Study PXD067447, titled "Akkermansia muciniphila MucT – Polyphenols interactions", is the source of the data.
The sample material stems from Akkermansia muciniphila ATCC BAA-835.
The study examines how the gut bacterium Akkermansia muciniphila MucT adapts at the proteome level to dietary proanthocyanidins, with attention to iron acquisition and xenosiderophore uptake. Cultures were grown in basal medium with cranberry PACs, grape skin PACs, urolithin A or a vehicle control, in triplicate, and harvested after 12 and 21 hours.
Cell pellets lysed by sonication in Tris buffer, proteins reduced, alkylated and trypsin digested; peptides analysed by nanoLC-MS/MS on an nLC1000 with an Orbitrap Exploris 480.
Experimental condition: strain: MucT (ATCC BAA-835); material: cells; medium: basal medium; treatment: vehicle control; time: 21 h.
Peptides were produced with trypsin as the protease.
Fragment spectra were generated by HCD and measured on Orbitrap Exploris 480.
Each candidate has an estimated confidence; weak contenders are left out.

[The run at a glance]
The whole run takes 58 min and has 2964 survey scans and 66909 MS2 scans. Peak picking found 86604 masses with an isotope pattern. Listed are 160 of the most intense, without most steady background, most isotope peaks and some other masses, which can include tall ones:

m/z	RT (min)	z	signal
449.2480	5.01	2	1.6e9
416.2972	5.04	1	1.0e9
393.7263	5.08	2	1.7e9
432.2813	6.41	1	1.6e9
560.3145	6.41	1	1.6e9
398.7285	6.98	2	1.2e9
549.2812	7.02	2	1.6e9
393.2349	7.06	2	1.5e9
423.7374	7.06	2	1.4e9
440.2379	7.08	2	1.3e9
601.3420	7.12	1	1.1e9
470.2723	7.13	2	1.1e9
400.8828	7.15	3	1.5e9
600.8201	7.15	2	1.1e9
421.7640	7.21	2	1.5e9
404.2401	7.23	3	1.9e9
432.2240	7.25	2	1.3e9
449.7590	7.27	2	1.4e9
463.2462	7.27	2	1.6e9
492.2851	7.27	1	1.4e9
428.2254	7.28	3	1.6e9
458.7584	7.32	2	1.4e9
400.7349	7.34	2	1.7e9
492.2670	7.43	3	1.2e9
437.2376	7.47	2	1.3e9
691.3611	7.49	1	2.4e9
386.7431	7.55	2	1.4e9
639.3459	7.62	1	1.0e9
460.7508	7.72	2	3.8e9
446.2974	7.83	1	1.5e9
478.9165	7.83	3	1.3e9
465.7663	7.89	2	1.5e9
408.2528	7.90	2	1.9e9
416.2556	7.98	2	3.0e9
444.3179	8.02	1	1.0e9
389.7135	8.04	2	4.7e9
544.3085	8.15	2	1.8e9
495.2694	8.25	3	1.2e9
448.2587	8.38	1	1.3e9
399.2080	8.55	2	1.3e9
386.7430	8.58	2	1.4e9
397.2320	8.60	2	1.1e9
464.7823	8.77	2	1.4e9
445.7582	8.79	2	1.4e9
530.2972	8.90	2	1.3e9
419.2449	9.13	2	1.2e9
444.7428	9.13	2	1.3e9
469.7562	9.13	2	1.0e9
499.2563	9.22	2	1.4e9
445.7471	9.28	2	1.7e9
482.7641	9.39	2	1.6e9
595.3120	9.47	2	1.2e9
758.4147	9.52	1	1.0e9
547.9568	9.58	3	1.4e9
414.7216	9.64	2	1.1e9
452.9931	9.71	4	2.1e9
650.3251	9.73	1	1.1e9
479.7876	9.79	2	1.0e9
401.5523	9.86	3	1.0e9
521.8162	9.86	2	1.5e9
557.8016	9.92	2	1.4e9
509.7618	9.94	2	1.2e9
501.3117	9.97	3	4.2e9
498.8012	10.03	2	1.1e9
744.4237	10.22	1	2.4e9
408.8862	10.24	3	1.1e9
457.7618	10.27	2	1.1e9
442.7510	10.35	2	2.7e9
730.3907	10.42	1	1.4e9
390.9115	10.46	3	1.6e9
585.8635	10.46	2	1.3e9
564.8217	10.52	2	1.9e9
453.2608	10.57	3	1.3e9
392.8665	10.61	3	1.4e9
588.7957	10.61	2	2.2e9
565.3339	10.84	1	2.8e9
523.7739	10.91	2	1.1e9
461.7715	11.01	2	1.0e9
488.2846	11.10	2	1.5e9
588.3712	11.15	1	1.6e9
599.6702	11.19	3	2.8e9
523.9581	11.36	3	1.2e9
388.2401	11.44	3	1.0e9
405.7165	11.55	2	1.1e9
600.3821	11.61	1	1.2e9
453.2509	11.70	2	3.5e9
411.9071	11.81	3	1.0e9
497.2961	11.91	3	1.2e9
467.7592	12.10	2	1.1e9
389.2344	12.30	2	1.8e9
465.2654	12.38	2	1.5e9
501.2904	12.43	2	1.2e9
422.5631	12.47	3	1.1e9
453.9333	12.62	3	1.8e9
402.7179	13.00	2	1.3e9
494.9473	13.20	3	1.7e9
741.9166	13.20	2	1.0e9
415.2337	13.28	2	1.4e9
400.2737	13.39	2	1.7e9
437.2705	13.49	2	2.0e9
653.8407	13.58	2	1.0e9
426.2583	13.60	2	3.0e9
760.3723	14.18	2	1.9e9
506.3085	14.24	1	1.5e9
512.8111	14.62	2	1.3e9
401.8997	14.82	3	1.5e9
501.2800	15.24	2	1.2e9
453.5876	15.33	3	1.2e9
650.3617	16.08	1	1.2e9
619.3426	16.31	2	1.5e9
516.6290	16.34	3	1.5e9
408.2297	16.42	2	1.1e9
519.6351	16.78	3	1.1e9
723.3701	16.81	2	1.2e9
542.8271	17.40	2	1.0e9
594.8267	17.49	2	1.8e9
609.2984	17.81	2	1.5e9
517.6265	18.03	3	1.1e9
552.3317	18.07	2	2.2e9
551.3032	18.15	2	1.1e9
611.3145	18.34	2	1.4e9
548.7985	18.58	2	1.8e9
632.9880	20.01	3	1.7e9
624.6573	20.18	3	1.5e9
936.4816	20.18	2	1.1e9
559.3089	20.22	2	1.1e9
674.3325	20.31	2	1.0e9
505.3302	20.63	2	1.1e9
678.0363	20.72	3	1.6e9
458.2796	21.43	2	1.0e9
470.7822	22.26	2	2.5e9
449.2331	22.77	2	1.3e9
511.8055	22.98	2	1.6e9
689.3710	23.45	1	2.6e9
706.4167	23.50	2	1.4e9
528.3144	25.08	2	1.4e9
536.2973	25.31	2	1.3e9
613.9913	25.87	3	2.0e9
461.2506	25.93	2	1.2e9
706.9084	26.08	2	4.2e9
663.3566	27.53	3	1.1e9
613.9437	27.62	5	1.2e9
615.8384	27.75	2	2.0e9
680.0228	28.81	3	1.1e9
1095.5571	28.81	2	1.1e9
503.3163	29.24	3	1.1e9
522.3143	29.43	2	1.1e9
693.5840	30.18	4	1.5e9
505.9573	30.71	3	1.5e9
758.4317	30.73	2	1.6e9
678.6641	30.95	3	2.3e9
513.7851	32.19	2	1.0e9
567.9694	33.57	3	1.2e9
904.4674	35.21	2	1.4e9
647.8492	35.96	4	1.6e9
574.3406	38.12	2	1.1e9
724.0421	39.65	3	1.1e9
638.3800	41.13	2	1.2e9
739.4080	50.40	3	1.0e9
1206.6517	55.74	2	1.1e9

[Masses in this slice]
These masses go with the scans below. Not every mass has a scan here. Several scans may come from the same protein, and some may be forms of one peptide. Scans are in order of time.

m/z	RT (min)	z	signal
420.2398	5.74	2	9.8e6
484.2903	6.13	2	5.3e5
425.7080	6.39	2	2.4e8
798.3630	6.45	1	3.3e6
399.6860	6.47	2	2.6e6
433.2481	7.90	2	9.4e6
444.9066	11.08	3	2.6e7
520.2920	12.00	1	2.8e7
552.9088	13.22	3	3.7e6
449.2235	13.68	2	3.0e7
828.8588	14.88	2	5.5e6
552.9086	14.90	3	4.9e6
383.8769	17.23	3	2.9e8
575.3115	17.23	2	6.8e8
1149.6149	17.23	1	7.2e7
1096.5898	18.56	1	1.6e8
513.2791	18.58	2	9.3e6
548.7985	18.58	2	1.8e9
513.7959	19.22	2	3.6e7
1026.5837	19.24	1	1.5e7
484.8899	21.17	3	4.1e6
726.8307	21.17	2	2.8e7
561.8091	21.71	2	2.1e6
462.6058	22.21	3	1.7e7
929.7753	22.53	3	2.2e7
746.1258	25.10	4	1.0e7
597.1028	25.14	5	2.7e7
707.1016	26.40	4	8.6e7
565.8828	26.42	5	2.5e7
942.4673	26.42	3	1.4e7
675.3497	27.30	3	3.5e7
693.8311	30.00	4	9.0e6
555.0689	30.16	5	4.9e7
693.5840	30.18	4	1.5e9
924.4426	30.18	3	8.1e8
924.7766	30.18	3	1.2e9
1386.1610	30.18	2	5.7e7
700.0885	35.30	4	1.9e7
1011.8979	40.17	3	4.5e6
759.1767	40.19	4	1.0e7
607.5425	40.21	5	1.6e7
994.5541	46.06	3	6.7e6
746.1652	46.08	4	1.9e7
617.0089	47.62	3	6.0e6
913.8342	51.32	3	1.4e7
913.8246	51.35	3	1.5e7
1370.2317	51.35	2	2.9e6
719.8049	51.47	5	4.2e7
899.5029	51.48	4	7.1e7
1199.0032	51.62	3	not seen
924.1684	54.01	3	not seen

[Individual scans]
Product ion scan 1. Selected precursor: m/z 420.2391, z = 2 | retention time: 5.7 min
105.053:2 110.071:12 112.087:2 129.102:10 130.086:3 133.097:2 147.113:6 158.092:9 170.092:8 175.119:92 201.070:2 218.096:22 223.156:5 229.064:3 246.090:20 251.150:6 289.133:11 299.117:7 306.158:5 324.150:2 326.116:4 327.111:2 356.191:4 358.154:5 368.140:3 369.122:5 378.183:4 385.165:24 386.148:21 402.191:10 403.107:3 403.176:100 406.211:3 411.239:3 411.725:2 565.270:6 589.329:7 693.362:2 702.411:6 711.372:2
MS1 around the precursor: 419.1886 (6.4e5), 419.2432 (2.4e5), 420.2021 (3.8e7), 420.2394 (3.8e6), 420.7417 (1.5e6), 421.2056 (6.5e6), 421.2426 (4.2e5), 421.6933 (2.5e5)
Possible sequences:
1. HLDAGAKK (very likely, 90%)
From: Glyceraldehyde-3-phosphate dehydrogenase (Amuc_1417, B2UKW7)
Peak labels: immonium H (110.071), y1-18 (129.102), y1-17 (130.086), y1 (147.113), a2 (223.156), b2 (251.150), prec-18^2 (411.239), prec-17^2 (411.725), b6 (565.270), y6 (589.329), b7 (693.362), y7 (702.411)

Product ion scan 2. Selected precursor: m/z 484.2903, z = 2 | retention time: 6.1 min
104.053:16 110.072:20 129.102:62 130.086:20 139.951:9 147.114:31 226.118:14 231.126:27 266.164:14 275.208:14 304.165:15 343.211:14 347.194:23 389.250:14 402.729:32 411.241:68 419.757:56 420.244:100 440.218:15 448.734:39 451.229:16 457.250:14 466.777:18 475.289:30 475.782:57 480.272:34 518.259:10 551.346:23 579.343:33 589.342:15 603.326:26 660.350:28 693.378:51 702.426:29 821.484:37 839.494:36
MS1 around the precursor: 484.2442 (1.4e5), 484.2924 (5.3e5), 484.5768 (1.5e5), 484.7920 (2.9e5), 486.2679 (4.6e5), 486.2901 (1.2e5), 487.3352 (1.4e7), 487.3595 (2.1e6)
Compared with scan 1, the neutral mass is about 128.10 Da heavier. Recurring here: scan 1's y1, y6 and y7. Moved by the same mass: that scan's b6 to 693.378 (b7 here).
Possible sequences:
1. KHLDAGAKK (near certain, 98%)
From: Glyceraldehyde-3-phosphate dehydrogenase (Amuc_1417, B2UKW7)
Peak labels: immonium H (110.072), y1-17 (130.086), y1 (147.114), b2 (266.164), y2 (275.208), b7^2 (347.194), b8-17^2 (402.729), b8^2 (411.241), y8^2 (420.244), prec-18^2 (475.289), prec-17^2 (475.782), y6 (589.342), b7 (693.378), y7 (702.426), b8 (821.484), y8 (839.494)

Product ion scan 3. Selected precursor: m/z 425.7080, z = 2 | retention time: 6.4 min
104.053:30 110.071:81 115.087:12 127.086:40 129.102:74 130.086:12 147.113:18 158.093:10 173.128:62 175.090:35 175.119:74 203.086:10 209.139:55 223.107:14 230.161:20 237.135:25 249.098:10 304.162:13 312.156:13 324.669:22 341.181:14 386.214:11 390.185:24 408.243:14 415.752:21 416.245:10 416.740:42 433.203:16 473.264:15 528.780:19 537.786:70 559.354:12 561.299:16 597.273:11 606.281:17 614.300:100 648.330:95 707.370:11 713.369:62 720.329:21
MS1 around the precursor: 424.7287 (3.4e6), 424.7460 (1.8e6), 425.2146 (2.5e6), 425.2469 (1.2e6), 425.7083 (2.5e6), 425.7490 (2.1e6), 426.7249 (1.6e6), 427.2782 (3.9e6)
Possible sequences:
1. AMSKEER (near certain, 99%)
From: Glyceraldehyde-3-phosphate dehydrogenase (Amuc_1417, B2UKW7)
Peak labels: immonium M (104.053), y1-17 (158.093), a2 (175.090), y1 (175.119), b2 (203.086), y2 (304.162), y5^2 (324.669), y6^2 (390.185), y3 (433.203), y4 (561.299), y5 (648.330)

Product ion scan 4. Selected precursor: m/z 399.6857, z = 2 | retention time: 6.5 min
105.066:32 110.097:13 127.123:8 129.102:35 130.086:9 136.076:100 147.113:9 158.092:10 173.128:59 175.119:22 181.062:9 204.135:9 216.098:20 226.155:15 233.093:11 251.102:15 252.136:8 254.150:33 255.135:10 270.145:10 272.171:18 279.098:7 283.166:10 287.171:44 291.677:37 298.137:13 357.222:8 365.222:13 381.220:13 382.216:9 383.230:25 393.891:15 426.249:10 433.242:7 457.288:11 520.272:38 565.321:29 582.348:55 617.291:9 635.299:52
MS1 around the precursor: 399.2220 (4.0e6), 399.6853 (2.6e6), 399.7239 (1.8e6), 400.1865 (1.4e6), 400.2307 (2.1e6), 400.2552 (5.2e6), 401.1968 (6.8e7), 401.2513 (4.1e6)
Possible sequences:
1. YDSTQGK (near certain, 99%)
From: Glyceraldehyde-3-phosphate dehydrogenase (Amuc_1417, B2UKW7)
Peak labels: y1-18 (129.102), y1-17 (130.086), immonium Y (136.076), y1 (147.113), y2 (204.135), a2 (251.102), b2 (279.098), y4 (433.242), y5 (520.272), y6-18 (617.291), y6 (635.299)

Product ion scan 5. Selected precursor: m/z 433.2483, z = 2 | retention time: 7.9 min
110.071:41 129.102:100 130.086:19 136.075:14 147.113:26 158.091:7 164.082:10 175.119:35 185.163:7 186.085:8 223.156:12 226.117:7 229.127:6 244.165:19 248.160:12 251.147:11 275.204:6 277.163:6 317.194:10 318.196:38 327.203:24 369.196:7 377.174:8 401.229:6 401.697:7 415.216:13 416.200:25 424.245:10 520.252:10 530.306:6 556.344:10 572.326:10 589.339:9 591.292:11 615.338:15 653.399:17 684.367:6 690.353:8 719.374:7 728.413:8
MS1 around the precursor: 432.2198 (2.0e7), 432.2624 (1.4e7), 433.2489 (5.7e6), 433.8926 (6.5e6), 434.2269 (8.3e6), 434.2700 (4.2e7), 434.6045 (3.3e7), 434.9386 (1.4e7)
Relative to scan 1, the neutral mass is about 26.02 Da heavier. Recurring here: that scan's y1 and y6. Moved by the same mass: that scan's b2 to 277.163, b6 to 591.292, b7 to 719.374.
Possible sequences:
1. (+26)-HLDAGAKK (likely, 80%)
2. something unlisted (long shot, 20%)
From: Glyceraldehyde-3-phosphate dehydrogenase (Amuc_1417, B2UKW7), if the peptide is right
Peak labels: immonium H (110.071), y1-18 (129.102), y1-17 (130.086), y1 (147.113), b1 (164.082), y2 (275.204), b2 (277.163), prec-18^2 (424.245), b5 (520.252), y6 (589.339), b6 (591.292), b7 (719.374)

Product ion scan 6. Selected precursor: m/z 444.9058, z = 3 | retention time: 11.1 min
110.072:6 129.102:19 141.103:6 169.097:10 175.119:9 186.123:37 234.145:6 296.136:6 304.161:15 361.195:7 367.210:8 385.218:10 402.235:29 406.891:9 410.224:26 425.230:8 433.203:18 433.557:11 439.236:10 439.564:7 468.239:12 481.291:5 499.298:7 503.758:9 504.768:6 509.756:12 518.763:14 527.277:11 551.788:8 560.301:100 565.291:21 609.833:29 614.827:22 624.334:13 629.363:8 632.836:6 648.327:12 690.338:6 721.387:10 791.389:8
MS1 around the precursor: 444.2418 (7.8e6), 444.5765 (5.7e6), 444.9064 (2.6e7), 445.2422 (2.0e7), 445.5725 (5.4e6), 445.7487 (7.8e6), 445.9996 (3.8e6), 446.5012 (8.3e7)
Relative to scan 3, the neutral mass is about 482.29 Da heavier. Shared peaks include scan 3's y1, y2, y3 and y5.
Possible sequences:
1. NVLRAMSKEER (near certain, 99%)
From: Glyceraldehyde-3-phosphate dehydrogenase (Amuc_1417, B2UKW7)
Peak labels: y1 (175.119), a2 (186.123), y2 (304.161), y10^3 (406.891), y3 (433.203), y8^2 (503.758), y9-17^2 (551.788), y9^2 (560.301), y10^2 (609.833), y5 (648.327)

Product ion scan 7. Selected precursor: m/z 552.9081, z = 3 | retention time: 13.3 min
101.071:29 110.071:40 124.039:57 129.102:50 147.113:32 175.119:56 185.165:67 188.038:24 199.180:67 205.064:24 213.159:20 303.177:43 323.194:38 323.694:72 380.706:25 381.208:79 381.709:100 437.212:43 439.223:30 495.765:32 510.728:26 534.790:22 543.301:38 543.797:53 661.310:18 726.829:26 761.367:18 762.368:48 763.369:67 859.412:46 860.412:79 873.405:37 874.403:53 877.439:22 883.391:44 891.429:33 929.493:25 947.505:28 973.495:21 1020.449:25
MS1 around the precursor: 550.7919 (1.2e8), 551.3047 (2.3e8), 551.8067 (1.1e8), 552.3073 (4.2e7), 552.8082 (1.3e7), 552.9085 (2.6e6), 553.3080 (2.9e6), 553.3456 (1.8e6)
Possible sequences:
1. GM(ox)MSTIHSYTNDQR (very likely, 90%)
From: Glyceraldehyde-3-phosphate dehydrogenase (Amuc_1417, B2UKW7)
Peak labels: immonium Q (101.071), immonium H (110.071), y1 (175.119), b2 (205.064), y2 (303.177), y8^2 (510.728), y11^2 (661.310), y12^2 (726.829), y7 (883.391), y8 (1020.449)

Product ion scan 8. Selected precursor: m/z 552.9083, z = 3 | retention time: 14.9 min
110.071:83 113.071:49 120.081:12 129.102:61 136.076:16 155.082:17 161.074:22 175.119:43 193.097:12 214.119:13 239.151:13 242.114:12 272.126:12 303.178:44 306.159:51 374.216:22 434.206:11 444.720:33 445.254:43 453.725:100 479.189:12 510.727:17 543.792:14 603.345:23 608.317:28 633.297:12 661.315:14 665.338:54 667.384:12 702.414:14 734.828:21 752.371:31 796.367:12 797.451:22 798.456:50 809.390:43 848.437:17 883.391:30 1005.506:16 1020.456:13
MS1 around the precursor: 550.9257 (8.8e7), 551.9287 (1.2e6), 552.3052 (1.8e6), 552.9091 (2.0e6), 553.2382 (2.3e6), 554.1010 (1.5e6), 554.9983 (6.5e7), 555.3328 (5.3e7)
Same precursor as scan 7, but 2 min later. A modification may sit on another residue here, which would move the fragments between the two sites. The peaks in common include that scan's y1, y2, y7, y8, y8^2 and y11^2.
Possible sequences:
1. GMM(ox)STIHSYTNDQR (very likely, 95%)
From: Glyceraldehyde-3-phosphate dehydrogenase (Amuc_1417, B2UKW7)
Peak labels: immonium H (110.071), immonium Y (136.076), a2 (161.074), y1 (175.119), y2 (303.178), y8^2 (510.727), y5 (633.297), y11^2 (661.315), y12^2 (734.828), y6 (796.367), y7 (883.391), y8 (1020.456)
Apparently also in the isolation window: VGDMVTGQVAK/2 at m/z 552.79, with b3 (272.126), y6 (603.345), y7 (702.414), y10 (1005.506)

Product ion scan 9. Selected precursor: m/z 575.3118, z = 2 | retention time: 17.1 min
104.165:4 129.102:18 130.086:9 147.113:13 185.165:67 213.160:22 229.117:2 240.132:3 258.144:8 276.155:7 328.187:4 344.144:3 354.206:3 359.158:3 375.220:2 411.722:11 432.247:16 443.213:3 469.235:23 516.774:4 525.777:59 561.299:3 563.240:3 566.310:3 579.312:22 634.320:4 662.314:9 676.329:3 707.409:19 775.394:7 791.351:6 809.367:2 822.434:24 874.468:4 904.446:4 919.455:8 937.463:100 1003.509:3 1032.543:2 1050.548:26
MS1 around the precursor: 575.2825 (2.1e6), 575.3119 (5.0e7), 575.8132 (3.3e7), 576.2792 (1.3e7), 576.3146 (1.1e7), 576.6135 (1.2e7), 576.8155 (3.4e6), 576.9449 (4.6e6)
Possible sequences:
1. VLDDKFGVEK (near certain, 99%)
From: Glyceraldehyde-3-phosphate dehydrogenase (Amuc_1417, B2UKW7)
Peak labels: y1-18 (129.102), y1-17 (130.086), y1 (147.113), a2 (185.165), b2 (213.160), int(LD) (229.117), y2-18 (258.144), y2 (276.155), b3 (328.187), int(LDD) (344.144), y6^2 (354.206), int(DDK) (359.158), y3 (375.220), y7^2 (411.722), y4 (432.247), b4 (443.213), y8^2 (469.235), y9-18^2 (516.774), y9^2 (525.777), y5-18 (561.299), prec-18^2 (566.310), y5 (579.312), y6 (707.409), b7 (775.394), y7 (822.434), b8 (874.468), y8-18 (919.455), y8 (937.463), b9 (1003.509), y9-18 (1032.543), y9 (1050.548)

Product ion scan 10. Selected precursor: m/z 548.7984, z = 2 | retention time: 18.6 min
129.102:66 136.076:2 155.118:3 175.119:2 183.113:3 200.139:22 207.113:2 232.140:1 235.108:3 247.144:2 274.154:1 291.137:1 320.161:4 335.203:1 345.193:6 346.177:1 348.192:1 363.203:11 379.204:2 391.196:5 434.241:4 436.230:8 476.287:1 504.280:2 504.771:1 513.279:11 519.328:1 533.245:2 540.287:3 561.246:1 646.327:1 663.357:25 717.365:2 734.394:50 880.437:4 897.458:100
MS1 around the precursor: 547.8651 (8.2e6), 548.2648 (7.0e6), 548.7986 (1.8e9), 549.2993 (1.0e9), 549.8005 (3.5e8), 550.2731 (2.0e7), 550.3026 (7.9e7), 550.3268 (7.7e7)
Possible sequences:
1. AKYAINGFGR (near certain, 99%)
From: Glyceraldehyde-3-phosphate dehydrogenase (Amuc_1417, B2UKW7)
Peak labels: immonium Y (136.076), y1 (175.119), b2-17 (183.113), b2 (200.139), int(YA-28) (207.113), y2 (232.140), int(YA) (235.108), b3-18 (345.193), b3-17 (346.177), int(YAI) (348.192), b3 (363.203), y3 (379.204), b4 (434.241), y4 (436.230), int(KYAI) (476.287), y9-17^2 (504.771), y9^2 (513.279), y5-17 (533.245), prec-17^2 (540.287), y6-17 (646.327), y6 (663.357), y7-17 (717.365), y7 (734.394), y8-17 (880.437), y8 (897.458)

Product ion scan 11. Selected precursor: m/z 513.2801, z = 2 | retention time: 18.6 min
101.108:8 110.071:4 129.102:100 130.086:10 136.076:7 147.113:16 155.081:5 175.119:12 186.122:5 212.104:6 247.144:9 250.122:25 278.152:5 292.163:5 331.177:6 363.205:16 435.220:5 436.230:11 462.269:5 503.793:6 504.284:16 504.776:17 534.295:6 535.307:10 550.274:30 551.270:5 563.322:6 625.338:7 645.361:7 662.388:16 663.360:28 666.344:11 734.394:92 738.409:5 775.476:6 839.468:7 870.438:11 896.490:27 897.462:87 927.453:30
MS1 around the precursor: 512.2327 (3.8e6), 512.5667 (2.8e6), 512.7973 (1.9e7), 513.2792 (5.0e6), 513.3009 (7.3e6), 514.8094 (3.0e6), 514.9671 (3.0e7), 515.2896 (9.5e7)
Compared with scan 10, the neutral mass is about 71.04 Da lighter. The two peak together, so the shorter may have broken off the longer in the ion source. The peaks in common include that scan's y1, y4, y6, y7 and y8. Moved by the same mass: that scan's b3 to 292.163 (b2 here), b4 to 363.205 (b3 here).
Possible sequences:
1. KYAINGFGR (near certain, 99%)
From: Glyceraldehyde-3-phosphate dehydrogenase (Amuc_1417, B2UKW7)
Peak labels: a1 (101.108), immonium Y (136.076), y1 (175.119), b2 (292.163), b3 (363.205), y4 (436.230), prec-18^2 (504.284), prec-17^2 (504.776), y5 (550.274), y6 (663.360), y7 (734.394), y8 (897.462)

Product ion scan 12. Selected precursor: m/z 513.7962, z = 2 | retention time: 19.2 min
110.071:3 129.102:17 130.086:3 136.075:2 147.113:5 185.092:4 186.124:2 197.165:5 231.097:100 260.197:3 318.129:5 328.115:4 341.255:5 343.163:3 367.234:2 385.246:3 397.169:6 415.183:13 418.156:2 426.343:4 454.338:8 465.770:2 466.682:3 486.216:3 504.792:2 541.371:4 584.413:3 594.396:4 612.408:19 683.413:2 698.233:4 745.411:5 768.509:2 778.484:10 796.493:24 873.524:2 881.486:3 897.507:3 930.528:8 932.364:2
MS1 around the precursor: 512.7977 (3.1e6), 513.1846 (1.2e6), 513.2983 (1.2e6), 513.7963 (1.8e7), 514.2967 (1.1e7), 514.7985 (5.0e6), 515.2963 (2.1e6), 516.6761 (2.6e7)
Possible sequences:
1. KVLISAPSPD (near certain, 99%)
From: Glyceraldehyde-3-phosphate dehydrogenase (Amuc_1417, B2UKW7)
Peak labels: int(PS) (185.092), y2 (231.097), y3 (318.129), b3 (341.255), int(SAPS) (343.163), int(LISA) (385.246), y4-18 (397.169), y4 (415.183), a4 (426.343), b4 (454.338), y5 (486.216), prec-18^2 (504.792), b5 (541.371), a6 (584.413), b6-18 (594.396), b6 (612.408), b8-18 (778.484), b8 (796.493)

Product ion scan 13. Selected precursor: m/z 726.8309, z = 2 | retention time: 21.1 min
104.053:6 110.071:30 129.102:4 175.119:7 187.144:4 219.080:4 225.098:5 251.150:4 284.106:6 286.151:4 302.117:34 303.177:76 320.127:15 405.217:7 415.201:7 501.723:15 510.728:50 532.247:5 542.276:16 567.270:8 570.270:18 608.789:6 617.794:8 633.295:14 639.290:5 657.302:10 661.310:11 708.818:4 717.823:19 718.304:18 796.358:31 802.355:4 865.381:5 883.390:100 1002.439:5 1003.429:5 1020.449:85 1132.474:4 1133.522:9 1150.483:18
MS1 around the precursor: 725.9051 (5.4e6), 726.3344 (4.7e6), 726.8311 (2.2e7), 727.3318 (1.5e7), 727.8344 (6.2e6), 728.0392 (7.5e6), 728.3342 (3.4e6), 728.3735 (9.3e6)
Compared with scan 7, this peptide measures about 204.06 Da lighter. Shared peaks include that scan's y1, y2, y7, y8, y8^2 and y11^2.
Possible sequences:
1. MSTIHSYTNDQR (near certain, 99%)
From: Glyceraldehyde-3-phosphate dehydrogenase (Amuc_1417, B2UKW7)
Peak labels: immonium M (104.053), immonium H (110.071), y1 (175.119), b2 (219.080), int(HS) (225.098), int(IH) (251.150), y2-17 (286.151), b3-18 (302.117), y2 (303.177), b3 (320.127), b4-18 (415.201), y8-18^2 (501.723), y8^2 (510.728), y4 (532.247), a5 (542.276), y9^2 (567.270), b5 (570.270), y10-18^2 (608.789), y10^2 (617.794), y5 (633.295), b6-18 (639.290), b6 (657.302), y11^2 (661.310), prec-18^2 (717.823), y6 (796.358), b7-18 (802.355), y7-18 (865.381), y7 (883.390), y8-18 (1002.439), y8-17 (1003.429), y8 (1020.449), b10-18 (1132.474), y9 (1133.522), b10 (1150.483)

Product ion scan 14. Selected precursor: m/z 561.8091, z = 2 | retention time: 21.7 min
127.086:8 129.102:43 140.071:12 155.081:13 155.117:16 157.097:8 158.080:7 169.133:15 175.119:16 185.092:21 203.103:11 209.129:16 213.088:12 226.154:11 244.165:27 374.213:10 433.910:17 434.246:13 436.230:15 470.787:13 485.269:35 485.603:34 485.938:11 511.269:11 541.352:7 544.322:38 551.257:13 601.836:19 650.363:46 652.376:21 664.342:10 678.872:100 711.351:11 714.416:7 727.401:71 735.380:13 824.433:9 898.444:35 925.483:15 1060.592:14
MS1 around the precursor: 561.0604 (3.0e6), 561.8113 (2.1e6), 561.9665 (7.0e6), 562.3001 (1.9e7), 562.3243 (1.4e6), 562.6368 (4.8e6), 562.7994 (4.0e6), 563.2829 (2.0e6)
Possible sequences: no confident match

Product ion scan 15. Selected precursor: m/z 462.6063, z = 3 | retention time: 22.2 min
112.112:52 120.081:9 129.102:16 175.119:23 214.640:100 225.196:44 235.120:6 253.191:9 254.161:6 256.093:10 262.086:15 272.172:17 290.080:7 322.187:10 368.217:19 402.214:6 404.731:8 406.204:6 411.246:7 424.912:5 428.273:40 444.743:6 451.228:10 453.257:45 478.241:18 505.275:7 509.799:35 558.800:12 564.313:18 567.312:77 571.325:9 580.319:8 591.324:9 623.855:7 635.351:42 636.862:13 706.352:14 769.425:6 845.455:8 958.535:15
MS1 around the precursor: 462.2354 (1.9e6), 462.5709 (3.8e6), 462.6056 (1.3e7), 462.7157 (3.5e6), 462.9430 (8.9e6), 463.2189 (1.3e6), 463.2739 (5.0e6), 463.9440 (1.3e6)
Possible sequences:
1. (+26)-ILDLPHKDPRR (very likely, 85%)
2. something unlisted (long shot, 15%)
From: Glyceraldehyde-3-phosphate dehydrogenase (Amuc_1417, B2UKW7)
Peak labels: a1 (112.112), y1 (175.119), y3^2 (214.640), a2 (225.196), int(PH) (235.120), b2 (253.191), int(PR) (254.161), b3 (368.217), y6^2 (404.731), y3-17 (411.246), y3 (428.273), y7-17^2 (444.743), y7^2 (453.257), int(PHKD) (478.241), y8^2 (509.799), y9-17^2 (558.800), y9^2 (567.312), y10^2 (623.855), b8 (958.535)

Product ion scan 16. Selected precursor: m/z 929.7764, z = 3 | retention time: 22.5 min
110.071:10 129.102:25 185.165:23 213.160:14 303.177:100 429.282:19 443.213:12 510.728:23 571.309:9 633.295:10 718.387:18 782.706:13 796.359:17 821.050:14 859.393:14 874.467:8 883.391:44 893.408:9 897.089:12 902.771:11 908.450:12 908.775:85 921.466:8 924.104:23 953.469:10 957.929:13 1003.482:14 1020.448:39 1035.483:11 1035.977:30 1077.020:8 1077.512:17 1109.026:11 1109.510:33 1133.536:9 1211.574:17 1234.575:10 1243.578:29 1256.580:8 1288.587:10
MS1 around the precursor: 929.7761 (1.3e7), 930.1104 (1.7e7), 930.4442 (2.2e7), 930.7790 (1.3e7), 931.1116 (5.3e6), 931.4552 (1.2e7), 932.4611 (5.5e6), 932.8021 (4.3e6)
Compared with scan 8, this peptide measures about 1130.60 Da heavier. Shared peaks include scan 8's y2, y5, y6, y7, y8 and y8^2.
Possible sequences:
1. VLDDKFGVEKGM(ox)MSTIHSYTNDQR (toss-up, 55%)
2. VLDDKFGVEKGMM(ox)STIHSYTNDQR (toss-up, 45%)
The site of the modification is ambiguous.
From: Glyceraldehyde-3-phosphate dehydrogenase (Amuc_1417, B2UKW7)
Peak labels for the first candidate: immonium H (110.071), a2 (185.165), b2 (213.160), y2 (303.177), b4 (443.213), y8^2 (510.728), b5 (571.309), y5 (633.295), y6 (796.359), b8 (874.467), y7 (883.391), prec-17^3 (924.104), y8 (1020.448), y9 (1133.536), y10 (1234.575)

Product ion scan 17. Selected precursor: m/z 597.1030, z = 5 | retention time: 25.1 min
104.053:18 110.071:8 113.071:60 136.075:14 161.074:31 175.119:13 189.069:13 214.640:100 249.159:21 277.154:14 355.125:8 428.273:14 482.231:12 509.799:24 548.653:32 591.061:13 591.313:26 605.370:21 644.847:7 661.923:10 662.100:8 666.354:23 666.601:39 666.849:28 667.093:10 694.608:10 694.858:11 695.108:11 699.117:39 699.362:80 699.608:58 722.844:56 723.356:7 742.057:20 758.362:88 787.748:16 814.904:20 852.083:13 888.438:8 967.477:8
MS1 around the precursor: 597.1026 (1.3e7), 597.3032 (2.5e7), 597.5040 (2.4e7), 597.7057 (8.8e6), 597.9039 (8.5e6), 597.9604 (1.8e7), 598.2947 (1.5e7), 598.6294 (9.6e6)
Against scan 15, the neutral mass is about 1595.68 Da heavier. Shared peaks include that scan's y1, y3, y3^2 and y8^2.
Possible sequences:
1. GMMSTIHSYTNDQRILDLPHKDPRR (very likely, 90%)
From: Glyceraldehyde-3-phosphate dehydrogenase (Amuc_1417, B2UKW7)
Peak labels: immonium M (104.053), immonium H (110.071), immonium Y (136.075), a2 (161.074), y1 (175.119), b2 (189.069), y3^2 (214.640), y3 (428.273), y8^2 (509.799), y13^3 (548.653), y18^3 (742.057), y19^3 (787.748), b22^3 (852.083)

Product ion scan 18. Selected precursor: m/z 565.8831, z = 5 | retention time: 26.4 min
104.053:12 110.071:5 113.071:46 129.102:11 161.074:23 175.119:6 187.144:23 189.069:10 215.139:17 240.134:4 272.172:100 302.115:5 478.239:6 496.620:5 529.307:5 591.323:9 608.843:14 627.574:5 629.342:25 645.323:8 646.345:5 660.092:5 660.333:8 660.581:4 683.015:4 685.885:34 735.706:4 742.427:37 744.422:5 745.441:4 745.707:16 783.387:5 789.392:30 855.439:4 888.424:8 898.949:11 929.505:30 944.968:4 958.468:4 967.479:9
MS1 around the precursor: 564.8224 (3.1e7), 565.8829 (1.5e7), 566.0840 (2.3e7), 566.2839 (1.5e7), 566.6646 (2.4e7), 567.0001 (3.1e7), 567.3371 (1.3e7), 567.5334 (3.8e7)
Compared with scan 17, the neutral mass is about 156.10 Da lighter. The peaks in common include that scan's b2 and y1. Shifted by that mass, divided by the ion's charge: scan 17's y3 to 272.172 (y2 here), y13^3 to 496.620 (y12^3 here), y19^3 to 735.706 (y18^3 here).
Possible sequences:
1. GMMSTIHSYTNDQRILDLPHKDPR (toss-up, 60%)
2. something unlisted (toss-up, 40%)
From: Glyceraldehyde-3-phosphate dehydrogenase (Amuc_1417, B2UKW7), if the peptide is right
Peak labels: immonium M (104.053), immonium H (110.071), a2 (161.074), y1 (175.119), b2 (189.069), y2 (272.172), int(PHKD) (478.239), y12^3 (496.620), y18^3 (735.706), y12^2 (744.422)

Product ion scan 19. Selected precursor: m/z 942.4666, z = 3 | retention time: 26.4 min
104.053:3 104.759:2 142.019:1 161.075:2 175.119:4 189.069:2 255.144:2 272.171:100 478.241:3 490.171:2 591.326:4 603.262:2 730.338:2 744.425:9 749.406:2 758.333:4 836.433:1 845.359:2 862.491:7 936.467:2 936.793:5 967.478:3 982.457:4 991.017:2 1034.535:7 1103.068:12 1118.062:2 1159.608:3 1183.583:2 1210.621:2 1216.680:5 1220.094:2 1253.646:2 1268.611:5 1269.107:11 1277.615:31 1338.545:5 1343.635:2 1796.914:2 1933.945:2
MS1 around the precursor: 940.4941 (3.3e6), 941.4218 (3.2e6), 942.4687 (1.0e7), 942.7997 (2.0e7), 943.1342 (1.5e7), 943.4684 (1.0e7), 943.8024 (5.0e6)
Against scan 17, this peptide measures about 156.10 Da lighter. Recurring here: that scan's b2 and y1. Shifted by that mass: that scan's y3 to 272.171 (y2 here).
Possible sequences:
1. GMMSTIHSYTNDQRILDLPHKDPR (near certain, 99%)
From: Glyceraldehyde-3-phosphate dehydrogenase (Amuc_1417, B2UKW7)
Peak labels: immonium M (104.053), a2 (161.075), y1 (175.119), b2 (189.069), y2-17 (255.144), y2 (272.171), int(PHKD) (478.241), b6-18 (603.262), a7 (730.338), y12^2 (744.425), y6 (749.406), b7 (758.333), b8 (845.359), y7 (862.491), prec-18^3 (936.467), prec-17^3 (936.793), b17^2 (982.457), y16^2 (991.017), y17^2 (1034.535), y18^2 (1103.068), y19^2 (1159.608), b21^2 (1220.094), y21^2 (1253.646), b22-18^2 (1268.611), b22-17^2 (1269.107), b22^2 (1277.615), b12 (1338.545)

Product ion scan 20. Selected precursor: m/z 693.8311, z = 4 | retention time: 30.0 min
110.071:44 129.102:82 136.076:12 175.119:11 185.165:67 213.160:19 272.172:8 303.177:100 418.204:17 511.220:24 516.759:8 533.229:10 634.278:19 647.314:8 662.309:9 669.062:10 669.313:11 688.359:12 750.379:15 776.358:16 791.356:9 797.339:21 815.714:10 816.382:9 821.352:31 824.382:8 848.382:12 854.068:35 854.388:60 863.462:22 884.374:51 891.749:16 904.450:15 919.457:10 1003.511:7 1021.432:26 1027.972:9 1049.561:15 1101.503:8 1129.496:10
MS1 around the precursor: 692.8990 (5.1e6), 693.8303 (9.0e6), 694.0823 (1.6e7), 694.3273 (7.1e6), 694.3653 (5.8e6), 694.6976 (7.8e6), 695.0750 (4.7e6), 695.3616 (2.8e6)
Possible sequences:
1. VLDDKFGVEKGMMSTIHSYTN(deam)DQR (near certain, 98%)
From: Glyceraldehyde-3-phosphate dehydrogenase (Amuc_1417, B2UKW7)
Peak labels: immonium H (110.071), immonium Y (136.076), y1 (175.119), a2 (185.165), b2 (213.160), y2 (303.177), y3 (418.204), y8^2 (511.220), y4 (533.229), y5 (634.278), y23^4 (669.062), y23^4 M+1 (669.313), y6 (797.339), y21^3 (815.714), y14^2 (821.352), y7 (884.374), y23^3 (891.749), b9 (1003.511), y8 (1021.432), y18^2 (1027.972), y19^2 (1101.503)

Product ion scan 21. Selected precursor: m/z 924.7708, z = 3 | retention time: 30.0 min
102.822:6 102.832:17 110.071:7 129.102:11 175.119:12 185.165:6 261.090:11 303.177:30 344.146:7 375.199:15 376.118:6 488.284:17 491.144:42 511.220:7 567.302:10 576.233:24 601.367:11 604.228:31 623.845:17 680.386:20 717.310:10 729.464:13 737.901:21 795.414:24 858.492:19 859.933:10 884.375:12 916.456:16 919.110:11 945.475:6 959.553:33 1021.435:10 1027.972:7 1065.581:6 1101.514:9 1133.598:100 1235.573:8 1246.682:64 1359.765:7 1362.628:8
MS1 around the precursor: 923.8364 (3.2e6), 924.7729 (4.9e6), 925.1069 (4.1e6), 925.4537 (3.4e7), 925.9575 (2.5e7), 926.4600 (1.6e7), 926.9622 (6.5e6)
The same neutral mass as scan 20, at another charge and at about the same time. The peaks in common include scan 20's y1, y2, y7, y8, y8^2 and y18^2.
Possible sequences:
1. VLDDKFGVEKGMMSTIHSYTN(deam)DQR (likely, 75%)
2. something unlisted (long shot, 25%)
From: Glyceraldehyde-3-phosphate dehydrogenase (Amuc_1417, B2UKW7), if the peptide is right
Peak labels: immonium H (110.071), y1 (175.119), a2 (185.165), y2 (303.177), y8^2 (511.220), y7 (884.375), y8 (1021.435), y18^2 (1027.972), y10 (1235.573)

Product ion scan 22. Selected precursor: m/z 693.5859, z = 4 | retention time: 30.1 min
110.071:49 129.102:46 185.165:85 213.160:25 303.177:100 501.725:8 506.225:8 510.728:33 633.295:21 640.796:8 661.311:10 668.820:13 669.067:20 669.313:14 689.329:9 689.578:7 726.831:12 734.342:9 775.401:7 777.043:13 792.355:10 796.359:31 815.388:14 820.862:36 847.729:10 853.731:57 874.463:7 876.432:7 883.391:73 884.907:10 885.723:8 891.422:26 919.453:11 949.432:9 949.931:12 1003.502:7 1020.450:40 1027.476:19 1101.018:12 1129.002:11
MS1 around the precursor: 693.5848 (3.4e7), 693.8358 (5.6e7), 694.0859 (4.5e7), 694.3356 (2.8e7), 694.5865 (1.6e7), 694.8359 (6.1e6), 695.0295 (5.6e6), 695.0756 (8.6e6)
Compared with scan 20, this peptide measures about 0.98 Da lighter. Recurring here: scan 20's b2, b9 and y2. Shifted by that mass, divided by the ion's charge: scan 20's y5 to 633.295, y6 to 796.359, y7 to 883.391, y8 to 1020.450, y8^2 to 510.728.
Possible sequences:
1. VLDDKFGVEKGMMSTIHSYTNDQR (near certain, 99%)
From: Glyceraldehyde-3-phosphate dehydrogenase (Amuc_1417, B2UKW7)
Peak labels: immonium H (110.071), a2 (185.165), b2 (213.160), y2 (303.177), y8-18^2 (501.725), int(DDKF) (506.225), y8^2 (510.728), y5 (633.295), y11^2 (661.311), y23^4 (668.820), y23^4 M+1 (669.067), y23^4 M+2 (669.313), prec-17^4 (689.329), prec-17^4 M+1 (689.578), y12^2 (726.831), y19^3 (734.342), b7 (775.401), y20^3 (777.043), y13^2 (792.355), y6 (796.359), y21^3 (815.388), y14^2 (820.862), y22^3 (853.731), b8 (874.463), b16^2 (876.432), y7 (883.391), y15^2 (884.907), y23^3 (891.422), y16^2 (949.432), y16^2 M+1 (949.931), b9 (1003.502), y8 (1020.450), y18^2 (1027.476), y19^2 (1101.018)

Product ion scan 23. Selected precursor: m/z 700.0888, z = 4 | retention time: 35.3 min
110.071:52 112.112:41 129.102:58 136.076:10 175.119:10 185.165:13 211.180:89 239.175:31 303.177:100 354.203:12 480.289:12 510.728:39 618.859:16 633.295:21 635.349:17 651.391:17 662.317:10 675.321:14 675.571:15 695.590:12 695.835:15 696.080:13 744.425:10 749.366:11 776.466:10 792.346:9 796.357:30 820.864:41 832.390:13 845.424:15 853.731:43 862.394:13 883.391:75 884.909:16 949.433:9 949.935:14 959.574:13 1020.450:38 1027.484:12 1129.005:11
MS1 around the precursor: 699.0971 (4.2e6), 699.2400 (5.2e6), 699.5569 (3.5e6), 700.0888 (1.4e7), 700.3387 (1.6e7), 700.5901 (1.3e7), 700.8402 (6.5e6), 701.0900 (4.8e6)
Relative to scan 22, this peptide measures about 26.01 Da heavier. The peaks in common include that scan's y8, y8^2, y13^2, y14^2, y15^2, y16^2, y18^2 and y22^3. Moved by the same mass: scan 22's b2 to 239.175.
Possible sequences:
1. (+26)-VLDDKFGVEKGMMSTIHSYTNDQR (likely, 80%)
2. something unlisted (long shot, 20%)
From: Glyceraldehyde-3-phosphate dehydrogenase (Amuc_1417, B2UKW7), if the peptide is right
Peak labels: immonium H (110.071), immonium Y (136.076), y1 (175.119), a2 (211.180), b2 (239.175), y2 (303.177), b3 (354.203), y8^2 (510.728), y5 (633.295), prec-18^4 (695.590), prec-17^4 (695.835), prec-17^4 M+1 (696.080), y13^2 (792.346), y6 (796.357), y14^2 (820.864), b22^3 (832.390), y22^3 (853.731), y7 (883.391), y15^2 (884.909), y16^2 (949.433), y16^2 M+1 (949.935), y8 (1020.450), y18^2 (1027.484)

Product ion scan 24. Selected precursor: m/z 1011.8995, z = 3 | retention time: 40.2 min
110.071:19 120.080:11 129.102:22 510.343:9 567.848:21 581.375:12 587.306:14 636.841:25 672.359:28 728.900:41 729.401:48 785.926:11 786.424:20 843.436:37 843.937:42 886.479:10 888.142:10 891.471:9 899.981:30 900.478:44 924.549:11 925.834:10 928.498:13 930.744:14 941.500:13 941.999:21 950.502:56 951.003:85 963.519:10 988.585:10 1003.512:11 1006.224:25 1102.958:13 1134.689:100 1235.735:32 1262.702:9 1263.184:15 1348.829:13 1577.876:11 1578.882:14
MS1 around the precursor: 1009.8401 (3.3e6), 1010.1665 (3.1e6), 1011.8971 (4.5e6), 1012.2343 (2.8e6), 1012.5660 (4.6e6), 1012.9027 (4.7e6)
Possible sequences:
1. AMSKEERNKVVAINDLTPIETIAHLLK (very likely, 90%)
From: Glyceraldehyde-3-phosphate dehydrogenase (Amuc_1417, B2UKW7)
Peak labels: immonium H (110.071), y1-18 (129.102), y4 (510.343), y10^2 (567.848), y5 (581.375), b10^2 (587.306), b11^2 (636.841), b12^2 (672.359), b13^2 (728.900), b13^2 M+1 (729.401), b14^2 (785.926), b14^2 M+1 (786.424), b15^2 (843.436), b15^2 M+1 (843.937), b16-17^2 (891.471), b16^2 (899.981), b16^2 M+1 (900.478), y8 (924.549), b17-18^2 (941.500), b17-18^2 M+1 (941.999), b17^2 (950.502), b17^2 M+1 (951.003), prec-17^3 (1006.224), y10 (1134.689), y11 (1235.735), y12 (1348.829)

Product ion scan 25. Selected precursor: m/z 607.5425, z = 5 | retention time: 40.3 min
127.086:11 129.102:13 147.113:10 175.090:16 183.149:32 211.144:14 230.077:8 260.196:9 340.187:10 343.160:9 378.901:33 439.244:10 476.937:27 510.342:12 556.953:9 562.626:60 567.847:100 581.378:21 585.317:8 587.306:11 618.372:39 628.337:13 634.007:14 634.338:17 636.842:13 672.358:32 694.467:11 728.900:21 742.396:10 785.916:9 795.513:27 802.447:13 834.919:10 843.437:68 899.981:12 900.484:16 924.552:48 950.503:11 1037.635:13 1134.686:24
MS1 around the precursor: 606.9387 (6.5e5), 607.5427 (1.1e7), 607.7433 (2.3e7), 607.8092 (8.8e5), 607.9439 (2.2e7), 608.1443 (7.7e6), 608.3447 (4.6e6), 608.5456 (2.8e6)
The same neutral mass as scan 24, at another charge and at about the same time. Shared peaks include scan 24's b15^2, b16^2, b17^2, y4, y5, y8, y10 and y10^2.
Possible sequences:
1. AMSKEERNKVVAINDLTPIETIAHLLK (near certain, 99%)
From: Glyceraldehyde-3-phosphate dehydrogenase (Amuc_1417, B2UKW7)
Peak labels: y1-18 (129.102), y1 (147.113), a2 (175.090), int(PI-28) (183.149), int(PI) (211.144), int(ND) (230.077), y2 (260.196), int(PIE) (340.187), int(IND) (343.160), y10^3 (378.901), y4 (510.342), b15^3 (562.626), y10^2 (567.847), y5 (581.378), b10^2 (587.306), y11^2 (618.372), b17^3 (634.007), b17^3 M+1 (634.338), b11^2 (636.842), b12^2 (672.358), y6 (694.467), b13^2 (728.900), b14^2 (785.916), y7 (795.513), b15-17^2 (834.919), b15^2 (843.437), b16^2 (899.981), b16^2 M+1 (900.484), y8 (924.552), b17^2 (950.503), y9 (1037.635), y10 (1134.686)

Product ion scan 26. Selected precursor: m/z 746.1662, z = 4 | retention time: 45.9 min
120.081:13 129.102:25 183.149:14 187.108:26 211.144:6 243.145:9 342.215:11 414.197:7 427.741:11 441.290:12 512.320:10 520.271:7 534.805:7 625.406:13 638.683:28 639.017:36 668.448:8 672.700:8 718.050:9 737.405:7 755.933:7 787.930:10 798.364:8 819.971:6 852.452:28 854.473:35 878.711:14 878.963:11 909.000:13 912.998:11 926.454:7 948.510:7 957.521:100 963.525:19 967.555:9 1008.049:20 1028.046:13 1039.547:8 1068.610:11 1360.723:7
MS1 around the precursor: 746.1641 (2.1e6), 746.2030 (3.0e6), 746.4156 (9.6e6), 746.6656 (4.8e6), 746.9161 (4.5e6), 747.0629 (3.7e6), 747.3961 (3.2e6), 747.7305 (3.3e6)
Possible sequences:
1. NKVVAINDLTPIETIAHLLKYDSTQGK (near certain, 99%)
From: Glyceraldehyde-3-phosphate dehydrogenase (Amuc_1417, B2UKW7)
Peak labels: y1-18 (129.102), int(PI-28) (183.149), y2-17 (187.108), int(PI) (211.144), b2 (243.145), b3 (342.215), int(AIND) (414.197), b8^2 (427.741), b4 (441.290), b5 (512.320), y5 (520.271), b10^2 (534.805), b6 (625.406), y17^3 (638.683), y17^3 M+1 (639.017), y13^2 (737.405), y14^2 (787.930), y7 (798.364), y15^2 (852.452), b8 (854.473), y16^2 (909.000), y8 (926.454), y17-18^2 (948.510), y17^2 (957.521), b18-17^2 (963.525), b9 (967.555), y18^2 (1008.049), y9 (1039.547), b10 (1068.610), y12 (1360.723)

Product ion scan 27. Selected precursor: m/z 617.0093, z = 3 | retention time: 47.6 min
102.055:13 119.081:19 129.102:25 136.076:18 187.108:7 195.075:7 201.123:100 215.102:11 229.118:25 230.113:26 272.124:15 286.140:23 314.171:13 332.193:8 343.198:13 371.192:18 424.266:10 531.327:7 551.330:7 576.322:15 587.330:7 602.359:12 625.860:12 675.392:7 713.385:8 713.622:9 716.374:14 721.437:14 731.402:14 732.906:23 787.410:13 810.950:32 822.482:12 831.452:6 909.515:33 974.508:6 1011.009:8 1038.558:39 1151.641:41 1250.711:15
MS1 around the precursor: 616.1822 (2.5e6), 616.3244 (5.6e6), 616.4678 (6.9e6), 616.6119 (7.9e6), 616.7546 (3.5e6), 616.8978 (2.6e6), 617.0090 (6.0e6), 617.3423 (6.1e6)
Possible sequences:
1. DLGVDVVLESTGLFTKR (near certain, 99%)
From: Glyceraldehyde-3-phosphate dehydrogenase (Amuc_1417, B2UKW7)
Peak labels: immonium E (102.055), int(VD-28) (187.108), a2 (201.123), int(VD) (215.102), b2 (229.118), int(GVD) (272.124), b3 (286.140), int(VDV) (314.171), int(GVDV) (371.192), y4 (551.330), y10^2 (576.322), y11^2 (625.860), y12^2 (675.392), y6 (721.437), y13^2 (732.906), y15^2 (810.950), y7 (822.482), y8 (909.515), y9 (1038.558), y10 (1151.641), y11 (1250.711)

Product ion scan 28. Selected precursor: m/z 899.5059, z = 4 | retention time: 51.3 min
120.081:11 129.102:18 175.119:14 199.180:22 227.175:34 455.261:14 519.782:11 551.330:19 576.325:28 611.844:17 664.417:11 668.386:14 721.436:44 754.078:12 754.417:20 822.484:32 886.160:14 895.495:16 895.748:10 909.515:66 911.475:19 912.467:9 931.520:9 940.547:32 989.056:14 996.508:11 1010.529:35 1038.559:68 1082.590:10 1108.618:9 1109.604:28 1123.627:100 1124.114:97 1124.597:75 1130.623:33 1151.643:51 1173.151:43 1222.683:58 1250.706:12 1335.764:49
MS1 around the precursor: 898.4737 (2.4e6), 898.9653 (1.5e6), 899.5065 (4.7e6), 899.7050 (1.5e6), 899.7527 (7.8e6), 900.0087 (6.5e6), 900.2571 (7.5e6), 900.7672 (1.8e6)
Relative to scan 27, the neutral mass is about 1745.99 Da heavier. Shared peaks include that scan's y4, y6, y7, y8, y9, y10, y10^2 and y11.
Possible sequences:
1. ILITVERDPANLPWKDLGVDVVLESTGLFTKR (near certain, 99%)
From: Glyceraldehyde-3-phosphate dehydrogenase (Amuc_1417, B2UKW7)
Peak labels: immonium F (120.081), y1 (175.119), a2 (199.180), b2 (227.175), y8^2 (455.261), y9^2 (519.782), y4 (551.330), y10^2 (576.325), b11^2 (611.844), y5 (664.417), b12^2 (668.386), y6 (721.436), y20^3 (754.078), y20^3 M+1 (754.417), y7 (822.484), y8 (909.515), b16^2 (931.520), b8 (940.547), y18^2 (989.056), y9 (1038.559), y20^2 (1130.623), y10 (1151.643), b21^2 (1173.151), b11 (1222.683), y11 (1250.706), b12 (1335.764)

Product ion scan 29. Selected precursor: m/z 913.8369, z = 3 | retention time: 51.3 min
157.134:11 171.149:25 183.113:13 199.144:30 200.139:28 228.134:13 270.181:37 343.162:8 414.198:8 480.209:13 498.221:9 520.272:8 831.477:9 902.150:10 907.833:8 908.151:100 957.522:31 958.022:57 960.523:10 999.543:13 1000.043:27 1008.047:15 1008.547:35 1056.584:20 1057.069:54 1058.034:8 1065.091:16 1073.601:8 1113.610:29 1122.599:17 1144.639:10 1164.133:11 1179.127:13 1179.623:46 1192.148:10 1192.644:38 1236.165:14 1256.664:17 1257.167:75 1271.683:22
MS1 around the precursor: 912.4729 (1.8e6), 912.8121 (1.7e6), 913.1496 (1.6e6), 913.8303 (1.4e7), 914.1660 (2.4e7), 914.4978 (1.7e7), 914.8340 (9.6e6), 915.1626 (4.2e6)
Against scan 26, this peptide measures about 242.15 Da lighter. Recurring here: that scan's y5, y17^2 and y18^2. Shifted by that mass: that scan's b4 to 199.144 (b2 here), b5 to 270.181 (b3 here).
Possible sequences:
1. VVAINDLTPIETIAHLLKYDSTQGK (very likely, 90%)
From: Glyceraldehyde-3-phosphate dehydrogenase (Amuc_1417, B2UKW7)
Peak labels: a2 (171.149), b2 (199.144), b3 (270.181), int(IND) (343.162), int(AIND) (414.198), y5 (520.272), prec-18^3 (907.833), y17^2 (957.522), y17^2 M+1 (958.022), y18^2 (1008.047), y18^2 M+1 (1008.547), y21^2 (1179.127), y11-18 (1271.683)

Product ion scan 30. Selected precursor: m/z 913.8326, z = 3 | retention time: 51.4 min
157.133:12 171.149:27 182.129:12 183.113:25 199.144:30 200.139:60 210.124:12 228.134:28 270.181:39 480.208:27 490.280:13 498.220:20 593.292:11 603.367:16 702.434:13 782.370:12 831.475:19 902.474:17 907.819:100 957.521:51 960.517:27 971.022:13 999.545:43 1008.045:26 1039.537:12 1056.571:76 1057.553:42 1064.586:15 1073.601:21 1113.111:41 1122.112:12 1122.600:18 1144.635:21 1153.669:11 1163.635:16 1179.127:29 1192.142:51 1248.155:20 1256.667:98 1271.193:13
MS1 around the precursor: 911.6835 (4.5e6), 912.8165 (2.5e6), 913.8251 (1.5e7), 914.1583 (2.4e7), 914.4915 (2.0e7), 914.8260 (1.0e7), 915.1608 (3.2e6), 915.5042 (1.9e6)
Same precursor as scan 29 and at about the same time. Recurring here: scan 29's b2, b3, y17^2, y18^2 and y21^2.
Possible sequences:
1. VVAINDLTPIETIAHLLKYDSTQGK (very likely, 90%)
From: Glyceraldehyde-3-phosphate dehydrogenase (Amuc_1417, B2UKW7)
Peak labels: a2 (171.149), b2 (199.144), b3 (270.181), y17^2 (957.521), y18^2 (1008.045), y9 (1039.537), y19^2 (1064.586), y20^2 (1122.112), y21^2 (1179.127), y23^2 (1271.193)

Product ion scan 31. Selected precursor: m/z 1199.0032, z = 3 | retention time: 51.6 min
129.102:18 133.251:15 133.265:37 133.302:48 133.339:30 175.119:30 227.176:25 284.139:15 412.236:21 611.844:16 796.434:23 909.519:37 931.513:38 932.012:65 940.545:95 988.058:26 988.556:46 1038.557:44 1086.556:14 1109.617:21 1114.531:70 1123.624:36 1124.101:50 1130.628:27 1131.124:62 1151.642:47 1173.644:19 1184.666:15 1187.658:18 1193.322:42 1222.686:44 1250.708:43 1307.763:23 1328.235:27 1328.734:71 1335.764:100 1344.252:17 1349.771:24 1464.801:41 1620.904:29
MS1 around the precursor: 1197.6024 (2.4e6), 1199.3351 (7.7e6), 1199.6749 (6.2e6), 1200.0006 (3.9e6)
The same neutral mass as scan 28, at another charge and at about the same time. Recurring here: scan 28's b12, b16^2, y1, y8, y9, y10, y11 and y20^2.
Possible sequences:
1. ILITVERDPANLPWKDLGVDVVLESTGLFTKR (very likely, 90%)
From: Glyceraldehyde-3-phosphate dehydrogenase (Amuc_1417, B2UKW7)
Peak labels: y1 (175.119), b2 (227.176), int(PW) (284.139), int(PWK) (412.236), b11^2 (611.844), y8 (909.519), b16^2 (931.513), b16^2 M+1 (932.012), b8 (940.545), b17^2 (988.058), b17^2 M+1 (988.556), y9 (1038.557), b20^2 (1123.624), y20^2 (1130.628), y20^2 M+1 (1131.124), y10 (1151.642), prec-17^3 (1193.322), b11 (1222.686), y11 (1250.708), a12 (1307.763), y24^2 (1328.235), y24^2 M+1 (1328.734), b12 (1335.764), y12 (1349.771), y13 (1464.801), y15 (1620.904)

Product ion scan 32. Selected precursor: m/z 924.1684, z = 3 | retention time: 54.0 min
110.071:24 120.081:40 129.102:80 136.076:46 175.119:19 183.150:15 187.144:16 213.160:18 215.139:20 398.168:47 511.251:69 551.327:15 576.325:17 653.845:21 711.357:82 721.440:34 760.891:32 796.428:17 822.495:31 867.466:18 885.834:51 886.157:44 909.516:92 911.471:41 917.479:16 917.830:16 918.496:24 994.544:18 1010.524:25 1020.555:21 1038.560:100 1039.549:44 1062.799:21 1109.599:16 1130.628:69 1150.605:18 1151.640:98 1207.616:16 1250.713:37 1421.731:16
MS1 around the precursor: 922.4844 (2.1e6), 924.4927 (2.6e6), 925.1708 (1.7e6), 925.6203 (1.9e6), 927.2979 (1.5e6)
Relative to scan 31, this peptide measures about 824.50 Da lighter. The peaks in common include that scan's y1, y8, y9, y10, y11 and y20^2. Shifted by that mass, divided by the ion's charge: scan 31's b12 to 511.251 (b5 here), b20^2 to 711.357 (b13^2 here).
Possible sequences:
1. DPANLPWKDLGVDVVLESTGLFTKR (near certain, 99%)
From: Glyceraldehyde-3-phosphate dehydrogenase (Amuc_1417, B2UKW7)
Peak labels: immonium F (120.081), y1 (175.119), int(VL) (213.160), b4 (398.168), b5 (511.251), y4 (551.327), y10^2 (576.325), b12^2 (653.845), b13^2 (711.357), y6 (721.440), b14^2 (760.891), y7 (822.495), y8 (909.516), prec-17^3 (918.496), y9-18 (1020.555), y9 (1038.560), y20^2 (1130.628), b10 (1150.605), y10 (1151.640), b11 (1207.616), y11 (1250.713)

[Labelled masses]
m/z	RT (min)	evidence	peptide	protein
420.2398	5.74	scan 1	HLDAGAKK	Glyceraldehyde-3-phosphate dehydrogenase (B2UKW7)
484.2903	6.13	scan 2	KHLDAGAKK	Glyceraldehyde-3-phosphate dehydrogenase (B2UKW7)
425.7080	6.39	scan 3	AMSKEER	Glyceraldehyde-3-phosphate dehydrogenase (B2UKW7)
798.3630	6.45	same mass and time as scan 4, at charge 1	YDSTQGK	Glyceraldehyde-3-phosphate dehydrogenase (B2UKW7)
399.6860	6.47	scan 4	YDSTQGK	Glyceraldehyde-3-phosphate dehydrogenase (B2UKW7)
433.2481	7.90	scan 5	(+26)-HLDAGAKK (uncertain)	Glyceraldehyde-3-phosphate dehydrogenase (B2UKW7), if the peptide is right
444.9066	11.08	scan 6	NVLRAMSKEER	Glyceraldehyde-3-phosphate dehydrogenase (B2UKW7)
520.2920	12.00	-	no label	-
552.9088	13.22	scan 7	GM(ox)MSTIHSYTNDQR	Glyceraldehyde-3-phosphate dehydrogenase (B2UKW7)
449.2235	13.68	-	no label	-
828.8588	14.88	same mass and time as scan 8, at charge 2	GMM(ox)STIHSYTNDQR	Glyceraldehyde-3-phosphate dehydrogenase (B2UKW7)
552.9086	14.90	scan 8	GMM(ox)STIHSYTNDQR	Glyceraldehyde-3-phosphate dehydrogenase (B2UKW7)
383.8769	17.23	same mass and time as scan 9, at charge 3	VLDDKFGVEK	Glyceraldehyde-3-phosphate dehydrogenase (B2UKW7)
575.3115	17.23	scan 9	VLDDKFGVEK	Glyceraldehyde-3-phosphate dehydrogenase (B2UKW7)
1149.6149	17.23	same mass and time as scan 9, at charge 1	VLDDKFGVEK	Glyceraldehyde-3-phosphate dehydrogenase (B2UKW7)
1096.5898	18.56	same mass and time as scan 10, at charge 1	AKYAINGFGR	Glyceraldehyde-3-phosphate dehydrogenase (B2UKW7)
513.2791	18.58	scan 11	KYAINGFGR	Glyceraldehyde-3-phosphate dehydrogenase (B2UKW7)
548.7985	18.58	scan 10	AKYAINGFGR	Glyceraldehyde-3-phosphate dehydrogenase (B2UKW7)
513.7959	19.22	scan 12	KVLISAPSPD	Glyceraldehyde-3-phosphate dehydrogenase (B2UKW7)
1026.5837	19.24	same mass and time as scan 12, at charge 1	KVLISAPSPD	Glyceraldehyde-3-phosphate dehydrogenase (B2UKW7)
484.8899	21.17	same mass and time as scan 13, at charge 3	MSTIHSYTNDQR	Glyceraldehyde-3-phosphate dehydrogenase (B2UKW7)
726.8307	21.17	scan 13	MSTIHSYTNDQR	Glyceraldehyde-3-phosphate dehydrogenase (B2UKW7)
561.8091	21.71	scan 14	no label	-
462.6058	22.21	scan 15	(+26)-ILDLPHKDPRR	Glyceraldehyde-3-phosphate dehydrogenase (B2UKW7)
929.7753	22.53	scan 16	VLDDKFGVEKGM(ox)MSTIHSYTNDQR (site uncertain)	Glyceraldehyde-3-phosphate dehydrogenase (B2UKW7)
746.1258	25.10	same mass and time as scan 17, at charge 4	GMMSTIHSYTNDQRILDLPHKDPRR	Glyceraldehyde-3-phosphate dehydrogenase (B2UKW7)
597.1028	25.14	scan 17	GMMSTIHSYTNDQRILDLPHKDPRR	Glyceraldehyde-3-phosphate dehydrogenase (B2UKW7)
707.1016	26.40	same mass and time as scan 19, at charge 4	GMMSTIHSYTNDQRILDLPHKDPR	Glyceraldehyde-3-phosphate dehydrogenase (B2UKW7)
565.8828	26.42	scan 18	GMMSTIHSYTNDQRILDLPHKDPR (uncertain)	Glyceraldehyde-3-phosphate dehydrogenase (B2UKW7), if the peptide is right
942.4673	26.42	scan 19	GMMSTIHSYTNDQRILDLPHKDPR	Glyceraldehyde-3-phosphate dehydrogenase (B2UKW7)
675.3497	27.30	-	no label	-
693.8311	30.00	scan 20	VLDDKFGVEKGMMSTIHSYTN(deam)DQR	Glyceraldehyde-3-phosphate dehydrogenase (B2UKW7)
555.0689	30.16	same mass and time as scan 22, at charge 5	VLDDKFGVEKGMMSTIHSYTNDQR	Glyceraldehyde-3-phosphate dehydrogenase (B2UKW7)
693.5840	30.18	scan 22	VLDDKFGVEKGMMSTIHSYTNDQR	Glyceraldehyde-3-phosphate dehydrogenase (B2UKW7)
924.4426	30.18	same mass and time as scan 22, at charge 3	VLDDKFGVEKGMMSTIHSYTNDQR	Glyceraldehyde-3-phosphate dehydrogenase (B2UKW7)
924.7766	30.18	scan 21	VLDDKFGVEKGMMSTIHSYTN(deam)DQR (uncertain)	Glyceraldehyde-3-phosphate dehydrogenase (B2UKW7), if the peptide is right
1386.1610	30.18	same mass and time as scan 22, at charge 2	VLDDKFGVEKGMMSTIHSYTNDQR	Glyceraldehyde-3-phosphate dehydrogenase (B2UKW7)
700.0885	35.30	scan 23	(+26)-VLDDKFGVEKGMMSTIHSYTNDQR (uncertain)	Glyceraldehyde-3-phosphate dehydrogenase (B2UKW7), if the peptide is right
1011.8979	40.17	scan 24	AMSKEERNKVVAINDLTPIETIAHLLK	Glyceraldehyde-3-phosphate dehydrogenase (B2UKW7)
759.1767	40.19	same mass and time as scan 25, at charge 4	AMSKEERNKVVAINDLTPIETIAHLLK	Glyceraldehyde-3-phosphate dehydrogenase (B2UKW7)
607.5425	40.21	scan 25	AMSKEERNKVVAINDLTPIETIAHLLK	Glyceraldehyde-3-phosphate dehydrogenase (B2UKW7)
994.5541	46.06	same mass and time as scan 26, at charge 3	NKVVAINDLTPIETIAHLLKYDSTQGK	Glyceraldehyde-3-phosphate dehydrogenase (B2UKW7)
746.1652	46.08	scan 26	NKVVAINDLTPIETIAHLLKYDSTQGK	Glyceraldehyde-3-phosphate dehydrogenase (B2UKW7)
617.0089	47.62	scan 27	DLGVDVVLESTGLFTKR	Glyceraldehyde-3-phosphate dehydrogenase (B2UKW7)
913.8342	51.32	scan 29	VVAINDLTPIETIAHLLKYDSTQGK	Glyceraldehyde-3-phosphate dehydrogenase (B2UKW7)
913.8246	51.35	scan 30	VVAINDLTPIETIAHLLKYDSTQGK	Glyceraldehyde-3-phosphate dehydrogenase (B2UKW7)
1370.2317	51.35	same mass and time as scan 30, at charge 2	VVAINDLTPIETIAHLLKYDSTQGK	Glyceraldehyde-3-phosphate dehydrogenase (B2UKW7)
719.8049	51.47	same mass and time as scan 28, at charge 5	ILITVERDPANLPWKDLGVDVVLESTGLFTKR	Glyceraldehyde-3-phosphate dehydrogenase (B2UKW7)
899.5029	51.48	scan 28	ILITVERDPANLPWKDLGVDVVLESTGLFTKR	Glyceraldehyde-3-phosphate dehydrogenase (B2UKW7)
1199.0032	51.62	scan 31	ILITVERDPANLPWKDLGVDVVLESTGLFTKR	Glyceraldehyde-3-phosphate dehydrogenase (B2UKW7)
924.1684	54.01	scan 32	DPANLPWKDLGVDVVLESTGLFTKR	Glyceraldehyde-3-phosphate dehydrogenase (B2UKW7)

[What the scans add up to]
- Scans 1, 2, 3, 4, 6, 7, 8, 9, 10, 11, 12, 13, 15, 16, 17, 19, 20, 22, 24, 25, 26, 27, 28, 29, 30, 31 and 32: 21 peptides of Glyceraldehyde-3-phosphate dehydrogenase (Amuc_1417, B2UKW7). These scans cover residues 2-11, 15-52, 71-102, 107-124 and 162-196 of its 341 residues. Scans 5, 18, 21 and 23 may belong here too.